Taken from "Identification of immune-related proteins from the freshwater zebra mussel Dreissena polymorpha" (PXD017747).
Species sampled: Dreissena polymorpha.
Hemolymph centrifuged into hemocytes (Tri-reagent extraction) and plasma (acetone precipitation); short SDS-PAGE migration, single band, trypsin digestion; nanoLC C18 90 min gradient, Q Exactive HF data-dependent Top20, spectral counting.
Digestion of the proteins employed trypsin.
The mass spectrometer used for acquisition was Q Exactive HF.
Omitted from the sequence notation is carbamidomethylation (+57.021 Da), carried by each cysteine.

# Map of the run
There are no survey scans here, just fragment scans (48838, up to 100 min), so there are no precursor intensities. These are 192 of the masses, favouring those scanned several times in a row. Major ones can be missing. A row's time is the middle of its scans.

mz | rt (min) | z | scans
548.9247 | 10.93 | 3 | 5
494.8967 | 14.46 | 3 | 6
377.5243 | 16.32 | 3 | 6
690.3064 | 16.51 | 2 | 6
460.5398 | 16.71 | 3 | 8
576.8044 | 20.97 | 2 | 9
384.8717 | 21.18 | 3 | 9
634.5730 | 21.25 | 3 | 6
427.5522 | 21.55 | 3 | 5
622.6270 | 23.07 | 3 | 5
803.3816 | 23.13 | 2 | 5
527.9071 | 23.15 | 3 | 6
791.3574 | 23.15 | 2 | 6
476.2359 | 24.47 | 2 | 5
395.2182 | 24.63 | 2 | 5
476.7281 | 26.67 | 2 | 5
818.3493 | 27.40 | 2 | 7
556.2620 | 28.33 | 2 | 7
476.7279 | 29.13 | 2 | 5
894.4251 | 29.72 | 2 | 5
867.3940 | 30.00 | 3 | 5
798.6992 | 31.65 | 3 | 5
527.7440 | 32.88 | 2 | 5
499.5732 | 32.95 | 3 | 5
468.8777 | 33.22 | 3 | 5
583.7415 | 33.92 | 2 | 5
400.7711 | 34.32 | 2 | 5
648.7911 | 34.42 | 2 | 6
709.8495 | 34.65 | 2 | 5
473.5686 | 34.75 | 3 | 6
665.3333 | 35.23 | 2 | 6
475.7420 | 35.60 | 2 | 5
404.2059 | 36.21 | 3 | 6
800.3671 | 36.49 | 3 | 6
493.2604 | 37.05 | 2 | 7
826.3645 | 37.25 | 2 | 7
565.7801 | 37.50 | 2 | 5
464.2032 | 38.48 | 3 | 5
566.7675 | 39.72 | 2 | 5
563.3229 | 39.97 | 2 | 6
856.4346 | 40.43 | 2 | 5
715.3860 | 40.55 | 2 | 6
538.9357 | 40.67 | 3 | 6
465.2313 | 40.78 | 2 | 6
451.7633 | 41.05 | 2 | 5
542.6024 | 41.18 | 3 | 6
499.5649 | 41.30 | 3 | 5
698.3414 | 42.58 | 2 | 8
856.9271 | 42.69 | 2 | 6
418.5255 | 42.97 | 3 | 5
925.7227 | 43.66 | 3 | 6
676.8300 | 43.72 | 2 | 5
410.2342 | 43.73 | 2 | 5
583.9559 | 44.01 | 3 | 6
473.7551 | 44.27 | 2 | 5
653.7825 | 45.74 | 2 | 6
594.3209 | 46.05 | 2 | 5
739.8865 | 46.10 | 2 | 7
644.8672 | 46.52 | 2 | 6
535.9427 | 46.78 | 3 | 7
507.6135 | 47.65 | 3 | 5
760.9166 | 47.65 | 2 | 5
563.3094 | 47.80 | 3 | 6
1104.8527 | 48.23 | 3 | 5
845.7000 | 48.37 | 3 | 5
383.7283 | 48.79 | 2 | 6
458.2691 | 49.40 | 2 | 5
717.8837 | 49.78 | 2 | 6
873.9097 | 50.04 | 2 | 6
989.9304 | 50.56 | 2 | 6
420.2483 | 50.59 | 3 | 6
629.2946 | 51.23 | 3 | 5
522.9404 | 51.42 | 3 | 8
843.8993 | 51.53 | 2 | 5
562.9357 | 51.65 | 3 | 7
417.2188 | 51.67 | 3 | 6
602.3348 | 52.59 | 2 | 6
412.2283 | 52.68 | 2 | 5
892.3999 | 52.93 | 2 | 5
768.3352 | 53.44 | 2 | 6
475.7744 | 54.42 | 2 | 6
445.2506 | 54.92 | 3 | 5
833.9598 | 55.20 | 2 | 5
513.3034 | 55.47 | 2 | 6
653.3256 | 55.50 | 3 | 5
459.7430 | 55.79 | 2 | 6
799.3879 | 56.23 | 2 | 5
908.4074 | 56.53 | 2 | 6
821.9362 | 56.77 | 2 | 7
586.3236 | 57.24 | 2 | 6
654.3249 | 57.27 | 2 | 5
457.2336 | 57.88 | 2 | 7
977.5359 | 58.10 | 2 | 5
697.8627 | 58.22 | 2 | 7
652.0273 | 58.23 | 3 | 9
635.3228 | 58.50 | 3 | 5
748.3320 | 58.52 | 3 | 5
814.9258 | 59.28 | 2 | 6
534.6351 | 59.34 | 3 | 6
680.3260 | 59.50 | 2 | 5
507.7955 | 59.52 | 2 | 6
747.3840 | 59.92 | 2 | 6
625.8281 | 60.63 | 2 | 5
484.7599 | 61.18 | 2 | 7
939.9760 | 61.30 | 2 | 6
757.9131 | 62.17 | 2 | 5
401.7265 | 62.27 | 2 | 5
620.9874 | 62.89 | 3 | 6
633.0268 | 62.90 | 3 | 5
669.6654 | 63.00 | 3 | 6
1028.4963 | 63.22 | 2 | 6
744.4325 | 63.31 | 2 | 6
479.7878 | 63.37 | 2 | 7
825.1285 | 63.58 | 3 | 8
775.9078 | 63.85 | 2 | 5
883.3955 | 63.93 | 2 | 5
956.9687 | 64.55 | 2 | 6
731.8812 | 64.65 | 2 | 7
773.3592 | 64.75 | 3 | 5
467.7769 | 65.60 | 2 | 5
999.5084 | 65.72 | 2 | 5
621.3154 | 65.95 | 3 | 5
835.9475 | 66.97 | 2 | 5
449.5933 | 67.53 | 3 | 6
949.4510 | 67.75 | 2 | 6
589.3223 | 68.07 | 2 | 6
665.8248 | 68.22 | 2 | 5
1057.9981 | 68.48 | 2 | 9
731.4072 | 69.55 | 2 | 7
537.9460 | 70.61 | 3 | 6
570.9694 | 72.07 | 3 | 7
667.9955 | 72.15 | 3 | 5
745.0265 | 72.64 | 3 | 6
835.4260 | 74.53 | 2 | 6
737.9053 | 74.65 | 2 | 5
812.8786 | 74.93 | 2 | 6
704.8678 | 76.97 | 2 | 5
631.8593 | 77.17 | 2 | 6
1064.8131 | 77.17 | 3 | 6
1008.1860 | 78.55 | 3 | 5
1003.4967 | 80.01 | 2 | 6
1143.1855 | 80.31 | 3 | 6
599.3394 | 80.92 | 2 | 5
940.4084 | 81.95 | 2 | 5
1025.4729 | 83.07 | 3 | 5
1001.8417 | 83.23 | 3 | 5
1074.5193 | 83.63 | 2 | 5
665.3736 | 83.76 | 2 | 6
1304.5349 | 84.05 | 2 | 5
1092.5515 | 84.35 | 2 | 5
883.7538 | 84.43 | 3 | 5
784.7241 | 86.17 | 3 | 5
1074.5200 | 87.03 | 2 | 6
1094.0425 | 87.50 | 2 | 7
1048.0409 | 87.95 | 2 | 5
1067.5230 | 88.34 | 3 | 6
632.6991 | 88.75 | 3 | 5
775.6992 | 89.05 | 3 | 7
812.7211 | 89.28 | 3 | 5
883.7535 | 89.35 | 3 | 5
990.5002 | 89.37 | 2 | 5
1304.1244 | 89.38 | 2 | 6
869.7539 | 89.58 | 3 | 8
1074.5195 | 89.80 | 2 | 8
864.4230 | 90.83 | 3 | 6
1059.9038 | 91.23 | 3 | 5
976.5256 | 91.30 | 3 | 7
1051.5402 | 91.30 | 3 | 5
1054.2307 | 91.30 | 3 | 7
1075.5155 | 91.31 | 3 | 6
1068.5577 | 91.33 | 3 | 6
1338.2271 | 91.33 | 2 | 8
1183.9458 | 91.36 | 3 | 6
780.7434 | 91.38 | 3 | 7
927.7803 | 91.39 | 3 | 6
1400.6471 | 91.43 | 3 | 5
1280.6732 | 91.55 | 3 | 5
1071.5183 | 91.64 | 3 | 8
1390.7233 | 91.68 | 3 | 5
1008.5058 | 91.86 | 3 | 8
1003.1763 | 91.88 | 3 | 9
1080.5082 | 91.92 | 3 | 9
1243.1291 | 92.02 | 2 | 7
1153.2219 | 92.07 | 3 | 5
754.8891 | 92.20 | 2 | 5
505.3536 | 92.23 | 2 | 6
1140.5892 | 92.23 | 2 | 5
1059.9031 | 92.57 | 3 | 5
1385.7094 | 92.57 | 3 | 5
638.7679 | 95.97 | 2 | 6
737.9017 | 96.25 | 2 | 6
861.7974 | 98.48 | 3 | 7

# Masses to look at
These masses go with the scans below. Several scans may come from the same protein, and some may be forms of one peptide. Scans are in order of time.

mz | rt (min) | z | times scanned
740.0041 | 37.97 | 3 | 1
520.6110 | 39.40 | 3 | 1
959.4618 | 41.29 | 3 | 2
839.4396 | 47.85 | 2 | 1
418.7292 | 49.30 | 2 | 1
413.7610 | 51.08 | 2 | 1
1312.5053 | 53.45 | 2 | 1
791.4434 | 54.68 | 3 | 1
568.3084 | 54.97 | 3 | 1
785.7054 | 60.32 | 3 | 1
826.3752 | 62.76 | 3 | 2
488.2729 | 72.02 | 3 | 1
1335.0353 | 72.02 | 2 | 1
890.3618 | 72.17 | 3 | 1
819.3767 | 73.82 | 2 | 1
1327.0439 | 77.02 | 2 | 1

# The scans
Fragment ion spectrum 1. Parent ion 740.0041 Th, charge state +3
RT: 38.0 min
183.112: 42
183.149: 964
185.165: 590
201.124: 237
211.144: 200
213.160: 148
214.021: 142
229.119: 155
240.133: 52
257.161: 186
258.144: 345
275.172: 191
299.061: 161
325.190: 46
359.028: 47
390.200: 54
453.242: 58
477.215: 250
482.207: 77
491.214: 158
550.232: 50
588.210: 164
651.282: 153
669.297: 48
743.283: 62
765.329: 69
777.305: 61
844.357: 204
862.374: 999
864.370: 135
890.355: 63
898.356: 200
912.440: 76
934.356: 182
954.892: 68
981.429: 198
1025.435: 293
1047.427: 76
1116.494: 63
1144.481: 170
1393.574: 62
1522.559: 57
Ion assignments: 275.172 = y(2); 390.200 = y(3); 550.232 = y(4); 651.282 = y(5); 765.329 = y(6); 862.374 = y(7); 1025.435 = y(8); 1393.574 = y(12); 777.305 = y(13)++; 898.356 = y(16)++; 954.892 = y(17)++; 213.160 = b(2); 257.161 = y(2)-H2O; 258.144 = y(2)-NH3; 844.357 = y(7)-H2O; 1144.481 = y(9)-H2O; 185.165 = a(2); 183.149 = internal-IP-CO; 211.144 = internal-IP; 325.190 = internal-PLGG; 588.210 = internal-PNTCD
Rank 1: VIPLGGQCGSSHYPNTCDQK, 0.99
Protein: Uncharacterized protein (DPMN_012306, A0A9D4N6S4)

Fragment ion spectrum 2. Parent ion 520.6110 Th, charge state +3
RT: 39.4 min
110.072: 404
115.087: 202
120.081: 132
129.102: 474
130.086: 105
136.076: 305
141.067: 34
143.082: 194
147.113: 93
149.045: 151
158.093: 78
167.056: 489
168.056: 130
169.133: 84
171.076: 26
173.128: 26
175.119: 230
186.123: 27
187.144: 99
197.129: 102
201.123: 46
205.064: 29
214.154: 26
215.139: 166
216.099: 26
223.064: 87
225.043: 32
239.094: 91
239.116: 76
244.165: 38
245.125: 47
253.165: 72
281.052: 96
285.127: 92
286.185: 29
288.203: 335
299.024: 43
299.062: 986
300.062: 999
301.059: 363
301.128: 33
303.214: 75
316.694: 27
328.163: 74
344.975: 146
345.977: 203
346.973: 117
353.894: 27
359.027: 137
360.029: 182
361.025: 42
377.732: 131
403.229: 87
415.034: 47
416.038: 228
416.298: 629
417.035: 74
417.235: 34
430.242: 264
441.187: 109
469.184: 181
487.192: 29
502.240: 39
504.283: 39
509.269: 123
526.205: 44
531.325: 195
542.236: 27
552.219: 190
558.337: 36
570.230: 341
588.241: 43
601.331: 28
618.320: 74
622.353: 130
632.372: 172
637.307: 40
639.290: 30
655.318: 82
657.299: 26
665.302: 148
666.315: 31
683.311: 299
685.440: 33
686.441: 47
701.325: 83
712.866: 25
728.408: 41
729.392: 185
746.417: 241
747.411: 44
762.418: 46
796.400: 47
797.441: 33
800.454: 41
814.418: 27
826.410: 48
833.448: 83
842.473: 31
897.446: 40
Ion assignments: 147.113 = y(1); 303.214 = y(2); 416.298 = y(3); 531.325 = y(4); 632.372 = y(5); 316.694 = y(5)++; 746.417 = y(6); 487.192 = b(4); 588.241 = b(5); 701.325 = b(6); 814.418 = b(7); 129.102 = y(1)-H2O; 130.086 = y(1)-NH3; 286.185 = y(2)-NH3; 728.408 = y(6)-H2O; 729.392 = y(6)-NH3; 842.473 = y(7)-NH3; 469.184 = b(4)-H2O; 570.230 = b(5)-H2O; 683.311 = b(6)-H2O; 796.400 = b(7)-H2O; 110.072 = imm. H; 136.076 = imm. Y
Rank 1: EGYHTLLNTDIRK, 0.99
Protein: Xylose isomerase (DPMN_174954, A0A9D4E4B6)

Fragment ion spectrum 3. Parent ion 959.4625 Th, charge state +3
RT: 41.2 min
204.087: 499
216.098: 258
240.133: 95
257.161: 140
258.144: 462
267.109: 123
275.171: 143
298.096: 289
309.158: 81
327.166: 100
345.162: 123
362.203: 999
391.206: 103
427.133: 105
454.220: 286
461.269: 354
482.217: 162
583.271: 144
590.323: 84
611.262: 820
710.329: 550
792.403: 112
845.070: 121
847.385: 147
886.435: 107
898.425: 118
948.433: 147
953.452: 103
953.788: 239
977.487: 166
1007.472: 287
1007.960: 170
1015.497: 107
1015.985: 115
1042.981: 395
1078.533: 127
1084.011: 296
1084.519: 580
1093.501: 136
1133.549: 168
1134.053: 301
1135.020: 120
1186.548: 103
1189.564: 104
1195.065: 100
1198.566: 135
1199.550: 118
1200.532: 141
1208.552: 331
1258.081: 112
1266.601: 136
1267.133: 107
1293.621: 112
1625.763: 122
Ion assignments: 275.171 = y(2); 362.203 = y(3); 461.269 = y(4); 792.403 = y(7); 977.487 = y(10); 1078.533 = y(11); 1625.763 = y(16); 1015.497 = y(19)++; 1084.011 = y(20)++; 1133.549 = y(21)++; 1266.601 = y(23)++; 345.162 = b(3); 482.217 = b(4); 611.262 = b(5); 710.329 = b(6); 847.385 = b(7); 948.433 = b(8); 1007.472 = b(18)++; 1042.981 = b(19)++; 1093.501 = b(20)++; 1208.552 = b(22)++; 1258.081 = b(23)++; 257.161 = y(2)-H2O; 258.144 = y(2)-NH3; 1189.564 = y(12)-H2O; 1135.020 = b(21)-H2O++; 1199.550 = b(22)-H2O++; 454.220 = a(4); 953.452 = prec-H2O+++; 953.788 = prec-NH3+++; 216.098 = internal-SQ; 267.109 = internal-HE; 298.096 = internal-CH; 1084.519 = y(20)++ 13C; 1134.053 = y(21)++ 13C
Rank 1: ALCHEVHTFRPFSSETGGATTEVSQK, 0.99
Protein: Uncharacterized protein (DPMN_105051, A0A9D4H8V6)

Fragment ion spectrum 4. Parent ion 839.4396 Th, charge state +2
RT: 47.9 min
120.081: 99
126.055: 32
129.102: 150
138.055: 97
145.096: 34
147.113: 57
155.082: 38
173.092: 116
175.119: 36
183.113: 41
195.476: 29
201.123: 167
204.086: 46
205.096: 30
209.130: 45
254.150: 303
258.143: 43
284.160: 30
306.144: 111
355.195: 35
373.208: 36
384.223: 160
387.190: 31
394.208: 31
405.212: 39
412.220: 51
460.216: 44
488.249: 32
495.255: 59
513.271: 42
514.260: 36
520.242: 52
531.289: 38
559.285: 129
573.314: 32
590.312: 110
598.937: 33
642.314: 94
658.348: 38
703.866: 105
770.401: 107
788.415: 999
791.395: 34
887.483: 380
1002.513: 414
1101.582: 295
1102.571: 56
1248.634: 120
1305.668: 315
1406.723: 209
Ion assignments: 147.113 = y(1); 590.312 = y(5); 788.415 = y(7); 887.483 = y(8); 1002.513 = y(9); 1101.582 = y(10); 1248.634 = y(11); 1305.668 = y(12); 1406.723 = y(13); 703.866 = y(13)++; 173.092 = b(2); 373.208 = b(4); 791.395 = b(8); 129.102 = y(1)-H2O; 258.143 = y(2)-H2O; 387.190 = y(3)-H2O; 770.401 = y(7)-H2O; 155.082 = b(2)-H2O; 254.150 = b(3)-H2O; 355.195 = b(4)-H2O; 412.220 = b(5)-H2O; 559.285 = b(6)-H2O; 658.348 = b(7)-H2O; 145.096 = a(2); 183.113 = internal-TV-H2O; 201.123 = internal-TV; 205.096 = internal-GF; 306.144 = internal-TGF; 384.223 = internal-PTGK; 405.212 = internal-VTGF; 642.314 = internal-PTGKEE; 120.081 = imm. F
Rank 1: ATVTGFVDVPTGKEEK, 0.99
Protein: Cathepsin L (DPMN_046119, A0A9D4D7B4)

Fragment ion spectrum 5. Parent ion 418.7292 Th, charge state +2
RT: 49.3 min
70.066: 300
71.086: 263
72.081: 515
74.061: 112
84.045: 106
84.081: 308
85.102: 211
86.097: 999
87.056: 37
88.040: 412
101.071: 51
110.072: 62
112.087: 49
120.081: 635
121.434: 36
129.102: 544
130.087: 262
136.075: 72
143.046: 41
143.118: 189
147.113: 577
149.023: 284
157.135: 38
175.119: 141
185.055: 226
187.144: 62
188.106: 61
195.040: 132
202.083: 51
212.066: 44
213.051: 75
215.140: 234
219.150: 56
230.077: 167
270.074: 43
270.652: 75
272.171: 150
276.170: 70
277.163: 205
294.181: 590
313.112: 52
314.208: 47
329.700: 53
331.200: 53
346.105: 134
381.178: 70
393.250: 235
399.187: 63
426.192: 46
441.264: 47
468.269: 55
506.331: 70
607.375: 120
Ion assignments: 147.113 = y(1); 294.181 = y(2); 393.250 = y(3); 506.331 = y(4); 607.375 = y(5); 230.077 = b(2); 129.102 = y(1)-H2O; 130.087 = y(1)-NH3; 276.170 = y(2)-H2O; 212.066 = b(2)-H2O; 213.051 = b(2)-NH3; 313.112 = b(3)-H2O; 426.192 = b(4)-H2O; 88.040 = a(1); 202.083 = a(2); 187.144 = internal-TL-CO; 215.140 = internal-TL; 314.208 = internal-TLV; 72.081 = imm. V; 74.061 = imm. T; 84.081 = imm. K-NH3; 86.097 = imm. L/I; 87.056 = imm. N; 120.081 = imm. F
Rank 1: DNTLVFK, 0.98
Protein: Xylose isomerase (DPMN_174954, A0A9D4E4B6)

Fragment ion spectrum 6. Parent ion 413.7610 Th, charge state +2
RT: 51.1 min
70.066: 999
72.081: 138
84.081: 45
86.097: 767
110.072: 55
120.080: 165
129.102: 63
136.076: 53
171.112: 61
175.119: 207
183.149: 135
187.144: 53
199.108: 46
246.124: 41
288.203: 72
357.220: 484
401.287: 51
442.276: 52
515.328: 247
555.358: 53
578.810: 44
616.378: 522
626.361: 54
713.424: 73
Ion assignments: 175.119 = y(1); 288.203 = y(2); 401.287 = y(3); 515.328 = y(4); 616.378 = y(5); 713.424 = y(6); 357.220 = y(6)++; 183.149 = a(2); 171.112 = internal-PT-CO; 199.108 = internal-PT; 70.066 = imm. P; 86.097 = imm. L/I
Rank 1: LPTNLLR, 0.45; alternatively IPTNLLR, 0.45
Protein: Uncharacterized protein (DPMN_120436, A0A9D4GNA5)

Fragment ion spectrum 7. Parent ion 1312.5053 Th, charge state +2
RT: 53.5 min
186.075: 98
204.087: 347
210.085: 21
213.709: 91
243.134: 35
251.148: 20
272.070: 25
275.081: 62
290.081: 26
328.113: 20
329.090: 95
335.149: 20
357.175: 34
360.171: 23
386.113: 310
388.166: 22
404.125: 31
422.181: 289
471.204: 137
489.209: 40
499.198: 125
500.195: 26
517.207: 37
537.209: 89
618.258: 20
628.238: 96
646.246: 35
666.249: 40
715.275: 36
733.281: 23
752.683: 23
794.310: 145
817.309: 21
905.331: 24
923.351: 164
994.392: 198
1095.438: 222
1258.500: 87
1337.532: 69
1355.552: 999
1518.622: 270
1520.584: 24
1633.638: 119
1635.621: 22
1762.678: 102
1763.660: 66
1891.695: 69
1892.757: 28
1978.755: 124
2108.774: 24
Ion assignments: 335.149 = y(2); 422.181 = y(3); 537.209 = y(4); 666.249 = y(5); 794.310 = y(6); 923.351 = y(7); 994.392 = y(8); 1095.438 = y(9); 1258.500 = y(10); 1355.552 = y(11); 1518.622 = y(12); 1633.638 = y(13); 1762.678 = y(14); 1978.755 = y(16); 290.081 = b(2); 404.125 = b(4); 517.207 = b(5); 646.246 = b(6); 733.281 = b(7); 905.331 = y(7)-H2O; 1337.532 = y(11)-H2O; 272.070 = b(2)-H2O; 329.090 = b(3)-H2O; 386.113 = b(4)-H2O; 499.198 = b(5)-H2O; 628.238 = b(6)-H2O; 715.275 = b(7)-H2O; 489.209 = a(5); 618.258 = a(6); 243.134 = internal-LE; 275.081 = internal-CGG; 357.175 = internal-GGLE; 388.166 = internal-CGGL
Rank 1: ECGGLESEEDYPYTAEQEDSCR, 0.99
Protein: Cathepsin L (DPMN_046119, A0A9D4D7B4)

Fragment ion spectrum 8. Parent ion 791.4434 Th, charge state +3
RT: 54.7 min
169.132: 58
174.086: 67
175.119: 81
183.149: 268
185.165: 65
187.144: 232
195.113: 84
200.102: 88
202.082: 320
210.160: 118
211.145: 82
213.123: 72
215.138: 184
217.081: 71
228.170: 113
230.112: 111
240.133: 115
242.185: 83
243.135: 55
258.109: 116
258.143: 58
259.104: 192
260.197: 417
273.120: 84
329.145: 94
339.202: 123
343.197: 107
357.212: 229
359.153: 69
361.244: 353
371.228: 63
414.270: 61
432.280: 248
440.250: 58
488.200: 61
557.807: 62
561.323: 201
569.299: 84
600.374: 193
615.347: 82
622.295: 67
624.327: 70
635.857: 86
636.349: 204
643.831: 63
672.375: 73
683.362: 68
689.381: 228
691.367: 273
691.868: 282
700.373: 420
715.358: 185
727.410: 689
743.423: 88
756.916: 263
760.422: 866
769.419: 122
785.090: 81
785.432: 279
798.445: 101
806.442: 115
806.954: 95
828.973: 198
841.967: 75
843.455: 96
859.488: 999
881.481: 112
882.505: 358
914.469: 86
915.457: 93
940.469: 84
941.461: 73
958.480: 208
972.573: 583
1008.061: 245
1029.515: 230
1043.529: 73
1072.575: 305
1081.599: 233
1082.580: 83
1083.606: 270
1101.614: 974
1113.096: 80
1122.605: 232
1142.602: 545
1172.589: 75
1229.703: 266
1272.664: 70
Ion assignments: none made
Rank 1: no confident match

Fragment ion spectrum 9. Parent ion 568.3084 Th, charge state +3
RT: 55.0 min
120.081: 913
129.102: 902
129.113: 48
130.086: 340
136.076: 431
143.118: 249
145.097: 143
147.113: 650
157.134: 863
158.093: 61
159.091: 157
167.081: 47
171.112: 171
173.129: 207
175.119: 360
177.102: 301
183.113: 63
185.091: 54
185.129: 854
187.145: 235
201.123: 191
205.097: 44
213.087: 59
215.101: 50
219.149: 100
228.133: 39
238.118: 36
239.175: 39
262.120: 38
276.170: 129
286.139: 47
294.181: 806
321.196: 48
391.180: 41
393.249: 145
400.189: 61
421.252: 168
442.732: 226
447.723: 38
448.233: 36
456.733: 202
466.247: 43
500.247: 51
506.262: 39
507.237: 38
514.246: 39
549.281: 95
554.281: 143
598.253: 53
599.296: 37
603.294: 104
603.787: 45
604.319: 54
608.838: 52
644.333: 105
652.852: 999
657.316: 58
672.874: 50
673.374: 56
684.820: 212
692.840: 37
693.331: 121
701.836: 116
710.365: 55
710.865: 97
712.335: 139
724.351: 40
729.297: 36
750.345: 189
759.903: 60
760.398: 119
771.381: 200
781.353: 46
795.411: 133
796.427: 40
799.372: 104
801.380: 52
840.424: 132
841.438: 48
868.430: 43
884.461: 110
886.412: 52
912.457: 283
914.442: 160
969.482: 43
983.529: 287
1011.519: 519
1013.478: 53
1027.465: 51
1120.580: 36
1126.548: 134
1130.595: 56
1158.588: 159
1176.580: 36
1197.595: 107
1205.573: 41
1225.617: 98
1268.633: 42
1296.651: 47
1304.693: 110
Against scan 5, the neutral mass is about 866.46 Da heavier. Shared peaks include that scan's y(1), y(2) and y(3).
Ion assignments: 147.113 = y(1); 294.181 = y(2); 393.249 = y(3); 604.319 = y(11)++; 1304.693 = y(12); 652.852 = y(12)++; 710.365 = y(13)++; 759.903 = y(14)++; 795.411 = y(15)++; 185.129 = b(2); 1197.595 = b(12); 599.296 = b(12)++; 129.102 = y(1)-H2O; 130.086 = y(1)-NH3; 276.170 = y(2)-H2O; 644.333 = y(12)-NH3++; 157.134 = a(2); 286.139 = internal-AVD; 120.081 = imm. F; 129.113 = imm. R
Rank 1: IAVDPSAGRDNTLVFK, 0.99
Protein: Xylose isomerase (DPMN_174954, A0A9D4E4B6)

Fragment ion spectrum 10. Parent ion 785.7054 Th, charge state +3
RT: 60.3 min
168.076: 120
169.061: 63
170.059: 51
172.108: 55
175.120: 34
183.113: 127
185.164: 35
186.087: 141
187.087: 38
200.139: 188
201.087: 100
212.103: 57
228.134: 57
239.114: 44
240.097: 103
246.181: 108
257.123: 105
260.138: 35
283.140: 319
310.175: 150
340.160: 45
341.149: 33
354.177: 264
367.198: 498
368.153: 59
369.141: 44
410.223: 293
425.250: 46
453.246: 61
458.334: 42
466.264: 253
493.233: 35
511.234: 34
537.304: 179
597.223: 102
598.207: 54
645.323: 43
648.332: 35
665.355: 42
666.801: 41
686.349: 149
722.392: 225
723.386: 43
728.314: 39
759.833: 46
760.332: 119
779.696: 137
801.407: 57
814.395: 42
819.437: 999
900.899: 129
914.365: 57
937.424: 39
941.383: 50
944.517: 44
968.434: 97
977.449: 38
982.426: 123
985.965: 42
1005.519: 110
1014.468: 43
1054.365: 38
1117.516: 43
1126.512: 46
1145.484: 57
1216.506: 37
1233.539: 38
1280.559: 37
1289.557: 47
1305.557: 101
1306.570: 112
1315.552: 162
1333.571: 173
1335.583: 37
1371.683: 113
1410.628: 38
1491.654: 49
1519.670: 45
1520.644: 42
Ion assignments: 310.175 = y(2); 367.198 = y(3); 466.264 = y(4); 537.304 = y(5); 665.355 = y(6); 722.392 = y(7); 819.437 = y(8); 410.223 = y(8)++; 1005.519 = y(9); 814.395 = y(14)++; 186.087 = b(2); 257.123 = b(3); 728.314 = b(7); 648.332 = y(6)-NH3; 168.076 = b(2)-H2O; 169.061 = b(2)-NH3; 239.114 = b(3)-H2O; 240.097 = b(3)-NH3; 368.153 = b(4)-H2O; 369.141 = b(4)-NH3; 597.223 = b(6)-H2O; 598.207 = b(6)-NH3; 982.426 = b(9)-NH3; 1145.484 = b(10)-NH3; 1333.571 = b(12)-NH3; 666.801 = b(12)-H2O++; 1519.670 = b(13)-NH3; 759.833 = b(13)-H2O++; 760.332 = b(13)-NH3++; 900.899 = b(16)-H2O++; 985.965 = b(18)-H2O++; 1014.468 = b(19)-H2O++; 779.696 = prec-H2O+++; 201.087 = internal-AE; 228.134 = internal-AVG; 283.140 = internal-PGQ; 354.177 = internal-PGQA; 453.246 = internal-PGQAV
Rank 1: QGAENDIDRYSTWPGQAVGYK, 0.99
Protein: Uncharacterized protein (DPMN_012306, A0A9D4N6S4)

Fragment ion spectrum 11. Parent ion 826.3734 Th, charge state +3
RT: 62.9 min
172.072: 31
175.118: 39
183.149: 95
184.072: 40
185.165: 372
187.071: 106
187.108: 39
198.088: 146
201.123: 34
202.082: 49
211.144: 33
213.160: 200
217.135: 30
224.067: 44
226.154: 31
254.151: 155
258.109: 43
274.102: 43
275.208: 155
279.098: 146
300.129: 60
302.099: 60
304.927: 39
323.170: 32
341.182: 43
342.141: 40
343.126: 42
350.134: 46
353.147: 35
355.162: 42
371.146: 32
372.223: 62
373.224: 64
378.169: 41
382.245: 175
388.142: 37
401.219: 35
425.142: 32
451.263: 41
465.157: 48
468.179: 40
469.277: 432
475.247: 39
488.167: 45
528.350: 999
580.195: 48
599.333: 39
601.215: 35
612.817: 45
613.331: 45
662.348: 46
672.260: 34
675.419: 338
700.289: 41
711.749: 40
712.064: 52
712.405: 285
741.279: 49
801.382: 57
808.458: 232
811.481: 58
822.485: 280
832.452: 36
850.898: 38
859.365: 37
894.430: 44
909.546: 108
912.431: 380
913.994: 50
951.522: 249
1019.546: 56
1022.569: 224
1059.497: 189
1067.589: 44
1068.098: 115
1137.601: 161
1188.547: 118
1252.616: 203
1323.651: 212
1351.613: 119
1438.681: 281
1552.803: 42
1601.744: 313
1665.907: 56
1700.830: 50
Ion assignments: 275.208 = y(2); 528.350 = y(5); 675.419 = y(6); 822.485 = y(7); 951.522 = y(8); 1022.569 = y(9); 1137.601 = y(10); 1252.616 = y(11); 1323.651 = y(12); 1438.681 = y(13); 1601.744 = y(14); 801.382 = y(14)++; 1700.830 = y(15); 850.898 = y(15)++; 894.430 = y(16)++; 1059.497 = y(20)++; 198.088 = b(3)-H2O; 342.141 = b(5)-H2O; 601.215 = b(8)-H2O; 672.260 = b(9)-H2O; 184.072 = internal-GSG-H2O; 187.071 = internal-DA; 187.108 = internal-SV; 202.082 = internal-GSG; 254.151 = internal-PGV; 274.102 = internal-SDA; 279.098 = internal-YD; 302.099 = internal-DAD; 350.134 = internal-YDA; 382.245 = internal-PGVK; 401.219 = internal-FPGV
Rank 1: GTGSGGSDASVYDADDAEFFPGVKK, 0.99
Protein: Xylose isomerase (DPMN_174954, A0A9D4E4B6)

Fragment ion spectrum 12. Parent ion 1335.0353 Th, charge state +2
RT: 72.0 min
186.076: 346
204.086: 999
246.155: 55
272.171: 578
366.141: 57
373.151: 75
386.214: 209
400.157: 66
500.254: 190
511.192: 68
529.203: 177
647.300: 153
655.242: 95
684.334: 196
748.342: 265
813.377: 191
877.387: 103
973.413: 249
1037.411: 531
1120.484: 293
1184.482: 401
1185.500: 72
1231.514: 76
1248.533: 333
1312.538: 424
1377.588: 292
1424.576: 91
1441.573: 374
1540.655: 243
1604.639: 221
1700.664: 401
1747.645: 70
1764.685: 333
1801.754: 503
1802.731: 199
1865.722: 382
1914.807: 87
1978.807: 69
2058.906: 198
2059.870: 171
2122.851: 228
Ion assignments: 272.171 = y(2); 386.214 = y(3); 500.254 = y(4); 647.300 = y(5); 748.342 = y(6); 877.387 = y(7); 1037.411 = y(8); 1184.482 = y(9); 1312.538 = y(10); 1441.573 = y(11); 1604.639 = y(12); 1764.685 = y(13); 1865.722 = y(14); 1978.807 = y(15); 2122.851 = y(17); 973.413 = y(8)-CH4SO; 1120.484 = y(9)-CH4SO; 1248.533 = y(10)-CH4SO; 1377.588 = y(11)-CH4SO; 1424.576 = y(11)-NH3; 1540.655 = y(12)-CH4SO; 1747.645 = y(13)-NH3; 1914.807 = y(15)-CH4SO; 400.157 = b(4)-H2O; 529.203 = b(5)-H2O; 373.151 = internal-WEG
Rank 1: GSSWEGSLTCYEQFCETM[+15.9949]NNPR, 0.99
Protein: Sushi domain-containing protein (DPMN_104930, A0A9D4HCE4)

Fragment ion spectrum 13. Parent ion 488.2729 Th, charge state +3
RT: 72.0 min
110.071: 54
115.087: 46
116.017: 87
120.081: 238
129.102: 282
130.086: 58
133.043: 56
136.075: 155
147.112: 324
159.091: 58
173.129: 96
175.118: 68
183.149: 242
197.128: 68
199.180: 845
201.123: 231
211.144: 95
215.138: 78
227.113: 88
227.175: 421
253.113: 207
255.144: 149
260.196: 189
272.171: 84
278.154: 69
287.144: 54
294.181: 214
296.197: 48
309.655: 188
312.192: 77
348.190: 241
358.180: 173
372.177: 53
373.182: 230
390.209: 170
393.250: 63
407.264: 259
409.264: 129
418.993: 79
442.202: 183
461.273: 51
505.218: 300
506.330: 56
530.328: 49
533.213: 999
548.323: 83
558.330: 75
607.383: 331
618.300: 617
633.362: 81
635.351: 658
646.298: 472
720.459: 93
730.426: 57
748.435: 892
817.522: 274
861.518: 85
Ion assignments: 147.112 = y(1); 260.196 = y(2); 407.264 = y(3); 506.330 = y(4); 607.383 = y(5); 720.459 = y(6); 817.522 = y(7); 409.264 = y(7)++; 373.182 = b(3); 533.213 = b(4); 646.298 = b(5); 372.177 = b(6)++; 129.102 = y(1)-H2O; 130.086 = y(1)-NH3; 227.113 = b(2)-NH3; 505.218 = a(4); 618.300 = a(5); 294.181 = internal-PLT-H2O; 312.192 = internal-PLT; 348.190 = internal-TVF; 461.273 = internal-LTVF; 558.330 = internal-PLTVF; 120.081 = imm. F; 133.043 = imm. C(cam)
Rank 1: SRECLPLTVFLK, 0.99
Protein: 40S ribosomal protein S4 (DPMN_049234, A0A9D4HLY9)

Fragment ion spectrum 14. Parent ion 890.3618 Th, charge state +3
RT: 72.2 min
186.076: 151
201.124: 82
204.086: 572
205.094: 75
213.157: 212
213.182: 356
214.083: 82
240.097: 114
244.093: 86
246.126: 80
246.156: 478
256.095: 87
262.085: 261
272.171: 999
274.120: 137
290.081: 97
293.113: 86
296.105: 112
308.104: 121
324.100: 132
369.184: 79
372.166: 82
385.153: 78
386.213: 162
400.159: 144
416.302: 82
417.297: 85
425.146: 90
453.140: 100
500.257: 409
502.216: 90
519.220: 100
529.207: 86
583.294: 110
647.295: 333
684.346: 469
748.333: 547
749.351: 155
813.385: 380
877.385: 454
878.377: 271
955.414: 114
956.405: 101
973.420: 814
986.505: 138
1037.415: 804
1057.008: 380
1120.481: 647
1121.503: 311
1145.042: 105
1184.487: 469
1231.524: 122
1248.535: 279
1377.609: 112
Same neutral mass as scan 12, in a different charge state and at about the same time. Recurring here: scan 12's y(2), y(3), y(4), y(5), y(6), y(7), y(8) and y(9).
Ion assignments: 272.171 = y(2); 386.213 = y(3); 500.257 = y(4); 647.295 = y(5); 748.333 = y(6); 877.385 = y(7); 1037.415 = y(8); 519.220 = y(8)++; 1184.487 = y(9); 369.184 = y(3)-NH3; 583.294 = y(5)-CH4SO; 684.346 = y(6)-CH4SO; 813.385 = y(7)-CH4SO; 973.420 = y(8)-CH4SO; 1120.481 = y(9)-CH4SO; 214.083 = b(3)-H2O; 400.159 = b(4)-H2O; 529.207 = b(5)-H2O; 425.146 = internal-TCY
Rank 1: GSSWEGSLTCYEQFCETM[+15.9949]NNPR, 0.90
Protein: Sushi domain-containing protein (DPMN_104930, A0A9D4HCE4)

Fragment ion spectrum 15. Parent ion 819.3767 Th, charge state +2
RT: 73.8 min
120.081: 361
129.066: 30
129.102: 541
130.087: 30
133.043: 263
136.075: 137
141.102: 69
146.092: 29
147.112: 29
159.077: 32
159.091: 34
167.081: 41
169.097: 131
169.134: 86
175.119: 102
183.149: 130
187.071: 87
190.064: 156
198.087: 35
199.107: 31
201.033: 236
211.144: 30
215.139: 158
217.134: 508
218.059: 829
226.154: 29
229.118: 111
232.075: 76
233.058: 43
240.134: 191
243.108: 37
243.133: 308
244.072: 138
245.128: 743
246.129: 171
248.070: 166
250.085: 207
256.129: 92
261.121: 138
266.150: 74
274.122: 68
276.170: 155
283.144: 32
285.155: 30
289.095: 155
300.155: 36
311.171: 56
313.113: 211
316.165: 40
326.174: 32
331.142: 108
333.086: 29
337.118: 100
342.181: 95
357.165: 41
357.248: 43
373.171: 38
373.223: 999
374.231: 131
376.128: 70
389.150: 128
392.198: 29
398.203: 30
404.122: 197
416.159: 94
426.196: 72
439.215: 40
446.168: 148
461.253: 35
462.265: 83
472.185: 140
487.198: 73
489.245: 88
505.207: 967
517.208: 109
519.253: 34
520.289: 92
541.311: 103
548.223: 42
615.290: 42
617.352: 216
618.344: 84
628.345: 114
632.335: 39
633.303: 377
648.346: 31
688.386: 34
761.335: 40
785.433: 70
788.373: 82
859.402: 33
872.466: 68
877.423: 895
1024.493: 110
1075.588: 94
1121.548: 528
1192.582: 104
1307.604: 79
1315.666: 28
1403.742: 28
Ion assignments: 250.085 = y(2); 337.118 = y(3); 505.207 = y(5); 633.303 = y(6); 877.423 = y(8); 439.215 = y(8)++; 1024.493 = y(9); 1121.548 = y(10); 1192.582 = y(11); 1307.604 = y(12); 218.059 = b(2); 331.142 = b(3); 446.168 = b(4); 517.208 = b(5); 761.335 = b(7); 232.075 = y(2)-H2O; 487.198 = y(5)-H2O; 615.290 = y(6)-H2O; 190.064 = a(2); 256.129 = internal-PAS; 300.155 = internal-LDA; 316.165 = internal-APF; 342.181 = internal-PFP; 373.223 = internal-PFK; 389.150 = internal-CLD; 392.198 = internal-FPF; 416.159 = internal-PASC; 520.289 = internal-FPFK; 541.311 = internal-PFKPA; 628.345 = internal-PFKPAS; 120.081 = imm. F; 133.043 = imm. C(cam)
Rank 1: GCLDAPFPFKPASCA, 0.99
Protein: Uncharacterized protein (DPMN_012306, A0A9D4N6S4)

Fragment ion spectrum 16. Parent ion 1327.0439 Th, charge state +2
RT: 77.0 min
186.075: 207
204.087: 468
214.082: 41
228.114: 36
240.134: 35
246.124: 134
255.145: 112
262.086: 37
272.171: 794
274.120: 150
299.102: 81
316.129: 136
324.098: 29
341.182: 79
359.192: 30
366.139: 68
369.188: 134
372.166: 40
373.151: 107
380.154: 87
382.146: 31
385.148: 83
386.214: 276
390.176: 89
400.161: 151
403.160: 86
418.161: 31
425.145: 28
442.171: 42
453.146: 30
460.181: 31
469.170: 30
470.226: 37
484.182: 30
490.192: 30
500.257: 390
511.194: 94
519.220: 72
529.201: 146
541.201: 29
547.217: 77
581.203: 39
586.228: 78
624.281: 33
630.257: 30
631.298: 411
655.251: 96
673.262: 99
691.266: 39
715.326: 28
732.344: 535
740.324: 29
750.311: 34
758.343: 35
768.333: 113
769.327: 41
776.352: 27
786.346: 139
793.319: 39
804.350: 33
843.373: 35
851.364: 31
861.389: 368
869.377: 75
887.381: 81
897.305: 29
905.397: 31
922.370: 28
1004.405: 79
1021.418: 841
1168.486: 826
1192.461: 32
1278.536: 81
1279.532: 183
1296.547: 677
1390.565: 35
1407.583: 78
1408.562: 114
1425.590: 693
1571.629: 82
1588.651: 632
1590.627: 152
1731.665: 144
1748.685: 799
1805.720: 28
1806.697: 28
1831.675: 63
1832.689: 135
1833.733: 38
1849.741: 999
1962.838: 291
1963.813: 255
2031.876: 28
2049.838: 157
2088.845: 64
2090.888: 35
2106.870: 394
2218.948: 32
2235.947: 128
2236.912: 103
Against scan 12, the neutral mass is about 15.98 Da lighter. Shared peaks include scan 12's y(2), y(3) and y(4). Shifted by that mass: scan 12's y(6) to 732.344, y(7) to 861.389, y(8) to 1021.418, y(9) to 1168.486, y(10) to 1296.547.
Ion assignments: 272.171 = y(2); 386.214 = y(3); 500.257 = y(4); 631.298 = y(5); 732.344 = y(6); 861.389 = y(7); 1021.418 = y(8); 1168.486 = y(9); 1296.547 = y(10); 1425.590 = y(11); 1588.651 = y(12); 1748.685 = y(13); 1849.741 = y(14); 2049.838 = y(16); 2106.870 = y(17); 547.217 = b(5); 691.266 = b(7); 804.350 = b(8); 905.397 = b(9); 255.145 = y(2)-NH3; 369.188 = y(3)-NH3; 715.326 = y(6)-NH3; 843.373 = y(7)-H2O; 1278.536 = y(10)-H2O; 1279.532 = y(10)-NH3; 1407.583 = y(11)-H2O; 1408.562 = y(11)-NH3; 1571.629 = y(12)-NH3; 1731.665 = y(13)-NH3; 1832.689 = y(14)-NH3; 2088.845 = y(17)-H2O; 214.082 = b(3)-H2O; 400.161 = b(4)-H2O; 529.201 = b(5)-H2O; 586.228 = b(6)-H2O; 673.262 = b(7)-H2O; 786.346 = b(8)-H2O; 887.381 = b(9)-H2O; 519.220 = a(5); 776.352 = a(8); 246.124 = internal-SW-CO; 262.086 = internal-TC; 274.120 = internal-SW; 316.129 = internal-WE; 324.098 = internal-CY; 359.192 = internal-GSLT; 373.151 = internal-WEG; 385.148 = internal-SWE-H2O; 403.160 = internal-SWE; 425.145 = internal-TCY; 453.146 = internal-CYE; 460.181 = internal-SWEG; 490.192 = internal-SSWE; 581.203 = internal-CYEQ
Rank 1: GSSWEGSLTCYEQFCETMNNPR, 0.99
Protein: Sushi domain-containing protein (DPMN_104930, A0A9D4HCE4)

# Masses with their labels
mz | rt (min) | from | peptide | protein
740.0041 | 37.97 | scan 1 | VIPLGGQCGSSHYPNTCDQK | Uncharacterized protein (A0A9D4N6S4)
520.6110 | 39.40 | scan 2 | EGYHTLLNTDIRK | Xylose isomerase (A0A9D4E4B6)
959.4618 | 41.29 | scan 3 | ALCHEVHTFRPFSSETGGATTEVSQK | Uncharacterized protein (A0A9D4H8V6)
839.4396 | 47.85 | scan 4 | ATVTGFVDVPTGKEEK | Cathepsin L (A0A9D4D7B4)
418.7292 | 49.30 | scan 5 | DNTLVFK | Xylose isomerase (A0A9D4E4B6)
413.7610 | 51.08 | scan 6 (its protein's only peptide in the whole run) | LPTNLLR (I or L uncertain) | Uncharacterized protein (A0A9D4GNA5) (rests on one peptide)
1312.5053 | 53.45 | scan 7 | ECGGLESEEDYPYTAEQEDSCR | Cathepsin L (A0A9D4D7B4)
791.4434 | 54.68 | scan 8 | unassigned | -
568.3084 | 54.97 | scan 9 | IAVDPSAGRDNTLVFK | Xylose isomerase (A0A9D4E4B6)
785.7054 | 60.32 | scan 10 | QGAENDIDRYSTWPGQAVGYK | Uncharacterized protein (A0A9D4N6S4)
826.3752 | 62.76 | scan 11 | GTGSGGSDASVYDADDAEFFPGVKK | Xylose isomerase (A0A9D4E4B6)
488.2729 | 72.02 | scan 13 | SRECLPLTVFLK | 40S ribosomal protein S4 (A0A9D4HLY9)
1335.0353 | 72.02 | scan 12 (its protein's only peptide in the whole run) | GSSWEGSLTCYEQFCETM[+15.9949]NNPR | Sushi domain-containing protein (A0A9D4HCE4) (rests on one peptide)
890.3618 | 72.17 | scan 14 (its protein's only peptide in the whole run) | GSSWEGSLTCYEQFCETM[+15.9949]NNPR | Sushi domain-containing protein (A0A9D4HCE4) (rests on one peptide)
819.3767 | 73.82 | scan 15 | GCLDAPFPFKPASCA | Uncharacterized protein (A0A9D4N6S4)
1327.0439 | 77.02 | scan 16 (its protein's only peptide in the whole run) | GSSWEGSLTCYEQFCETMNNPR | Sushi domain-containing protein (A0A9D4HCE4) (rests on one peptide)

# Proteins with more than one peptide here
- Scans 1, 10 and 15: 3 peptides of Uncharacterized protein (DPMN_012306, A0A9D4N6S4). These scans cover residues 108-128, 207-226 and 277-291 of its 291 residues.
- Scans 2, 5, 9 and 11: 4 peptides of Xylose isomerase (DPMN_174954, A0A9D4E4B6). These scans cover residues 10-50 and 217-229 of its 301 residues.
- Scans 4 and 7: 2 peptides of Cathepsin L (DPMN_046119, A0A9D4D7B4). These scans cover residues 208-229 and 237-252 of its 280 residues.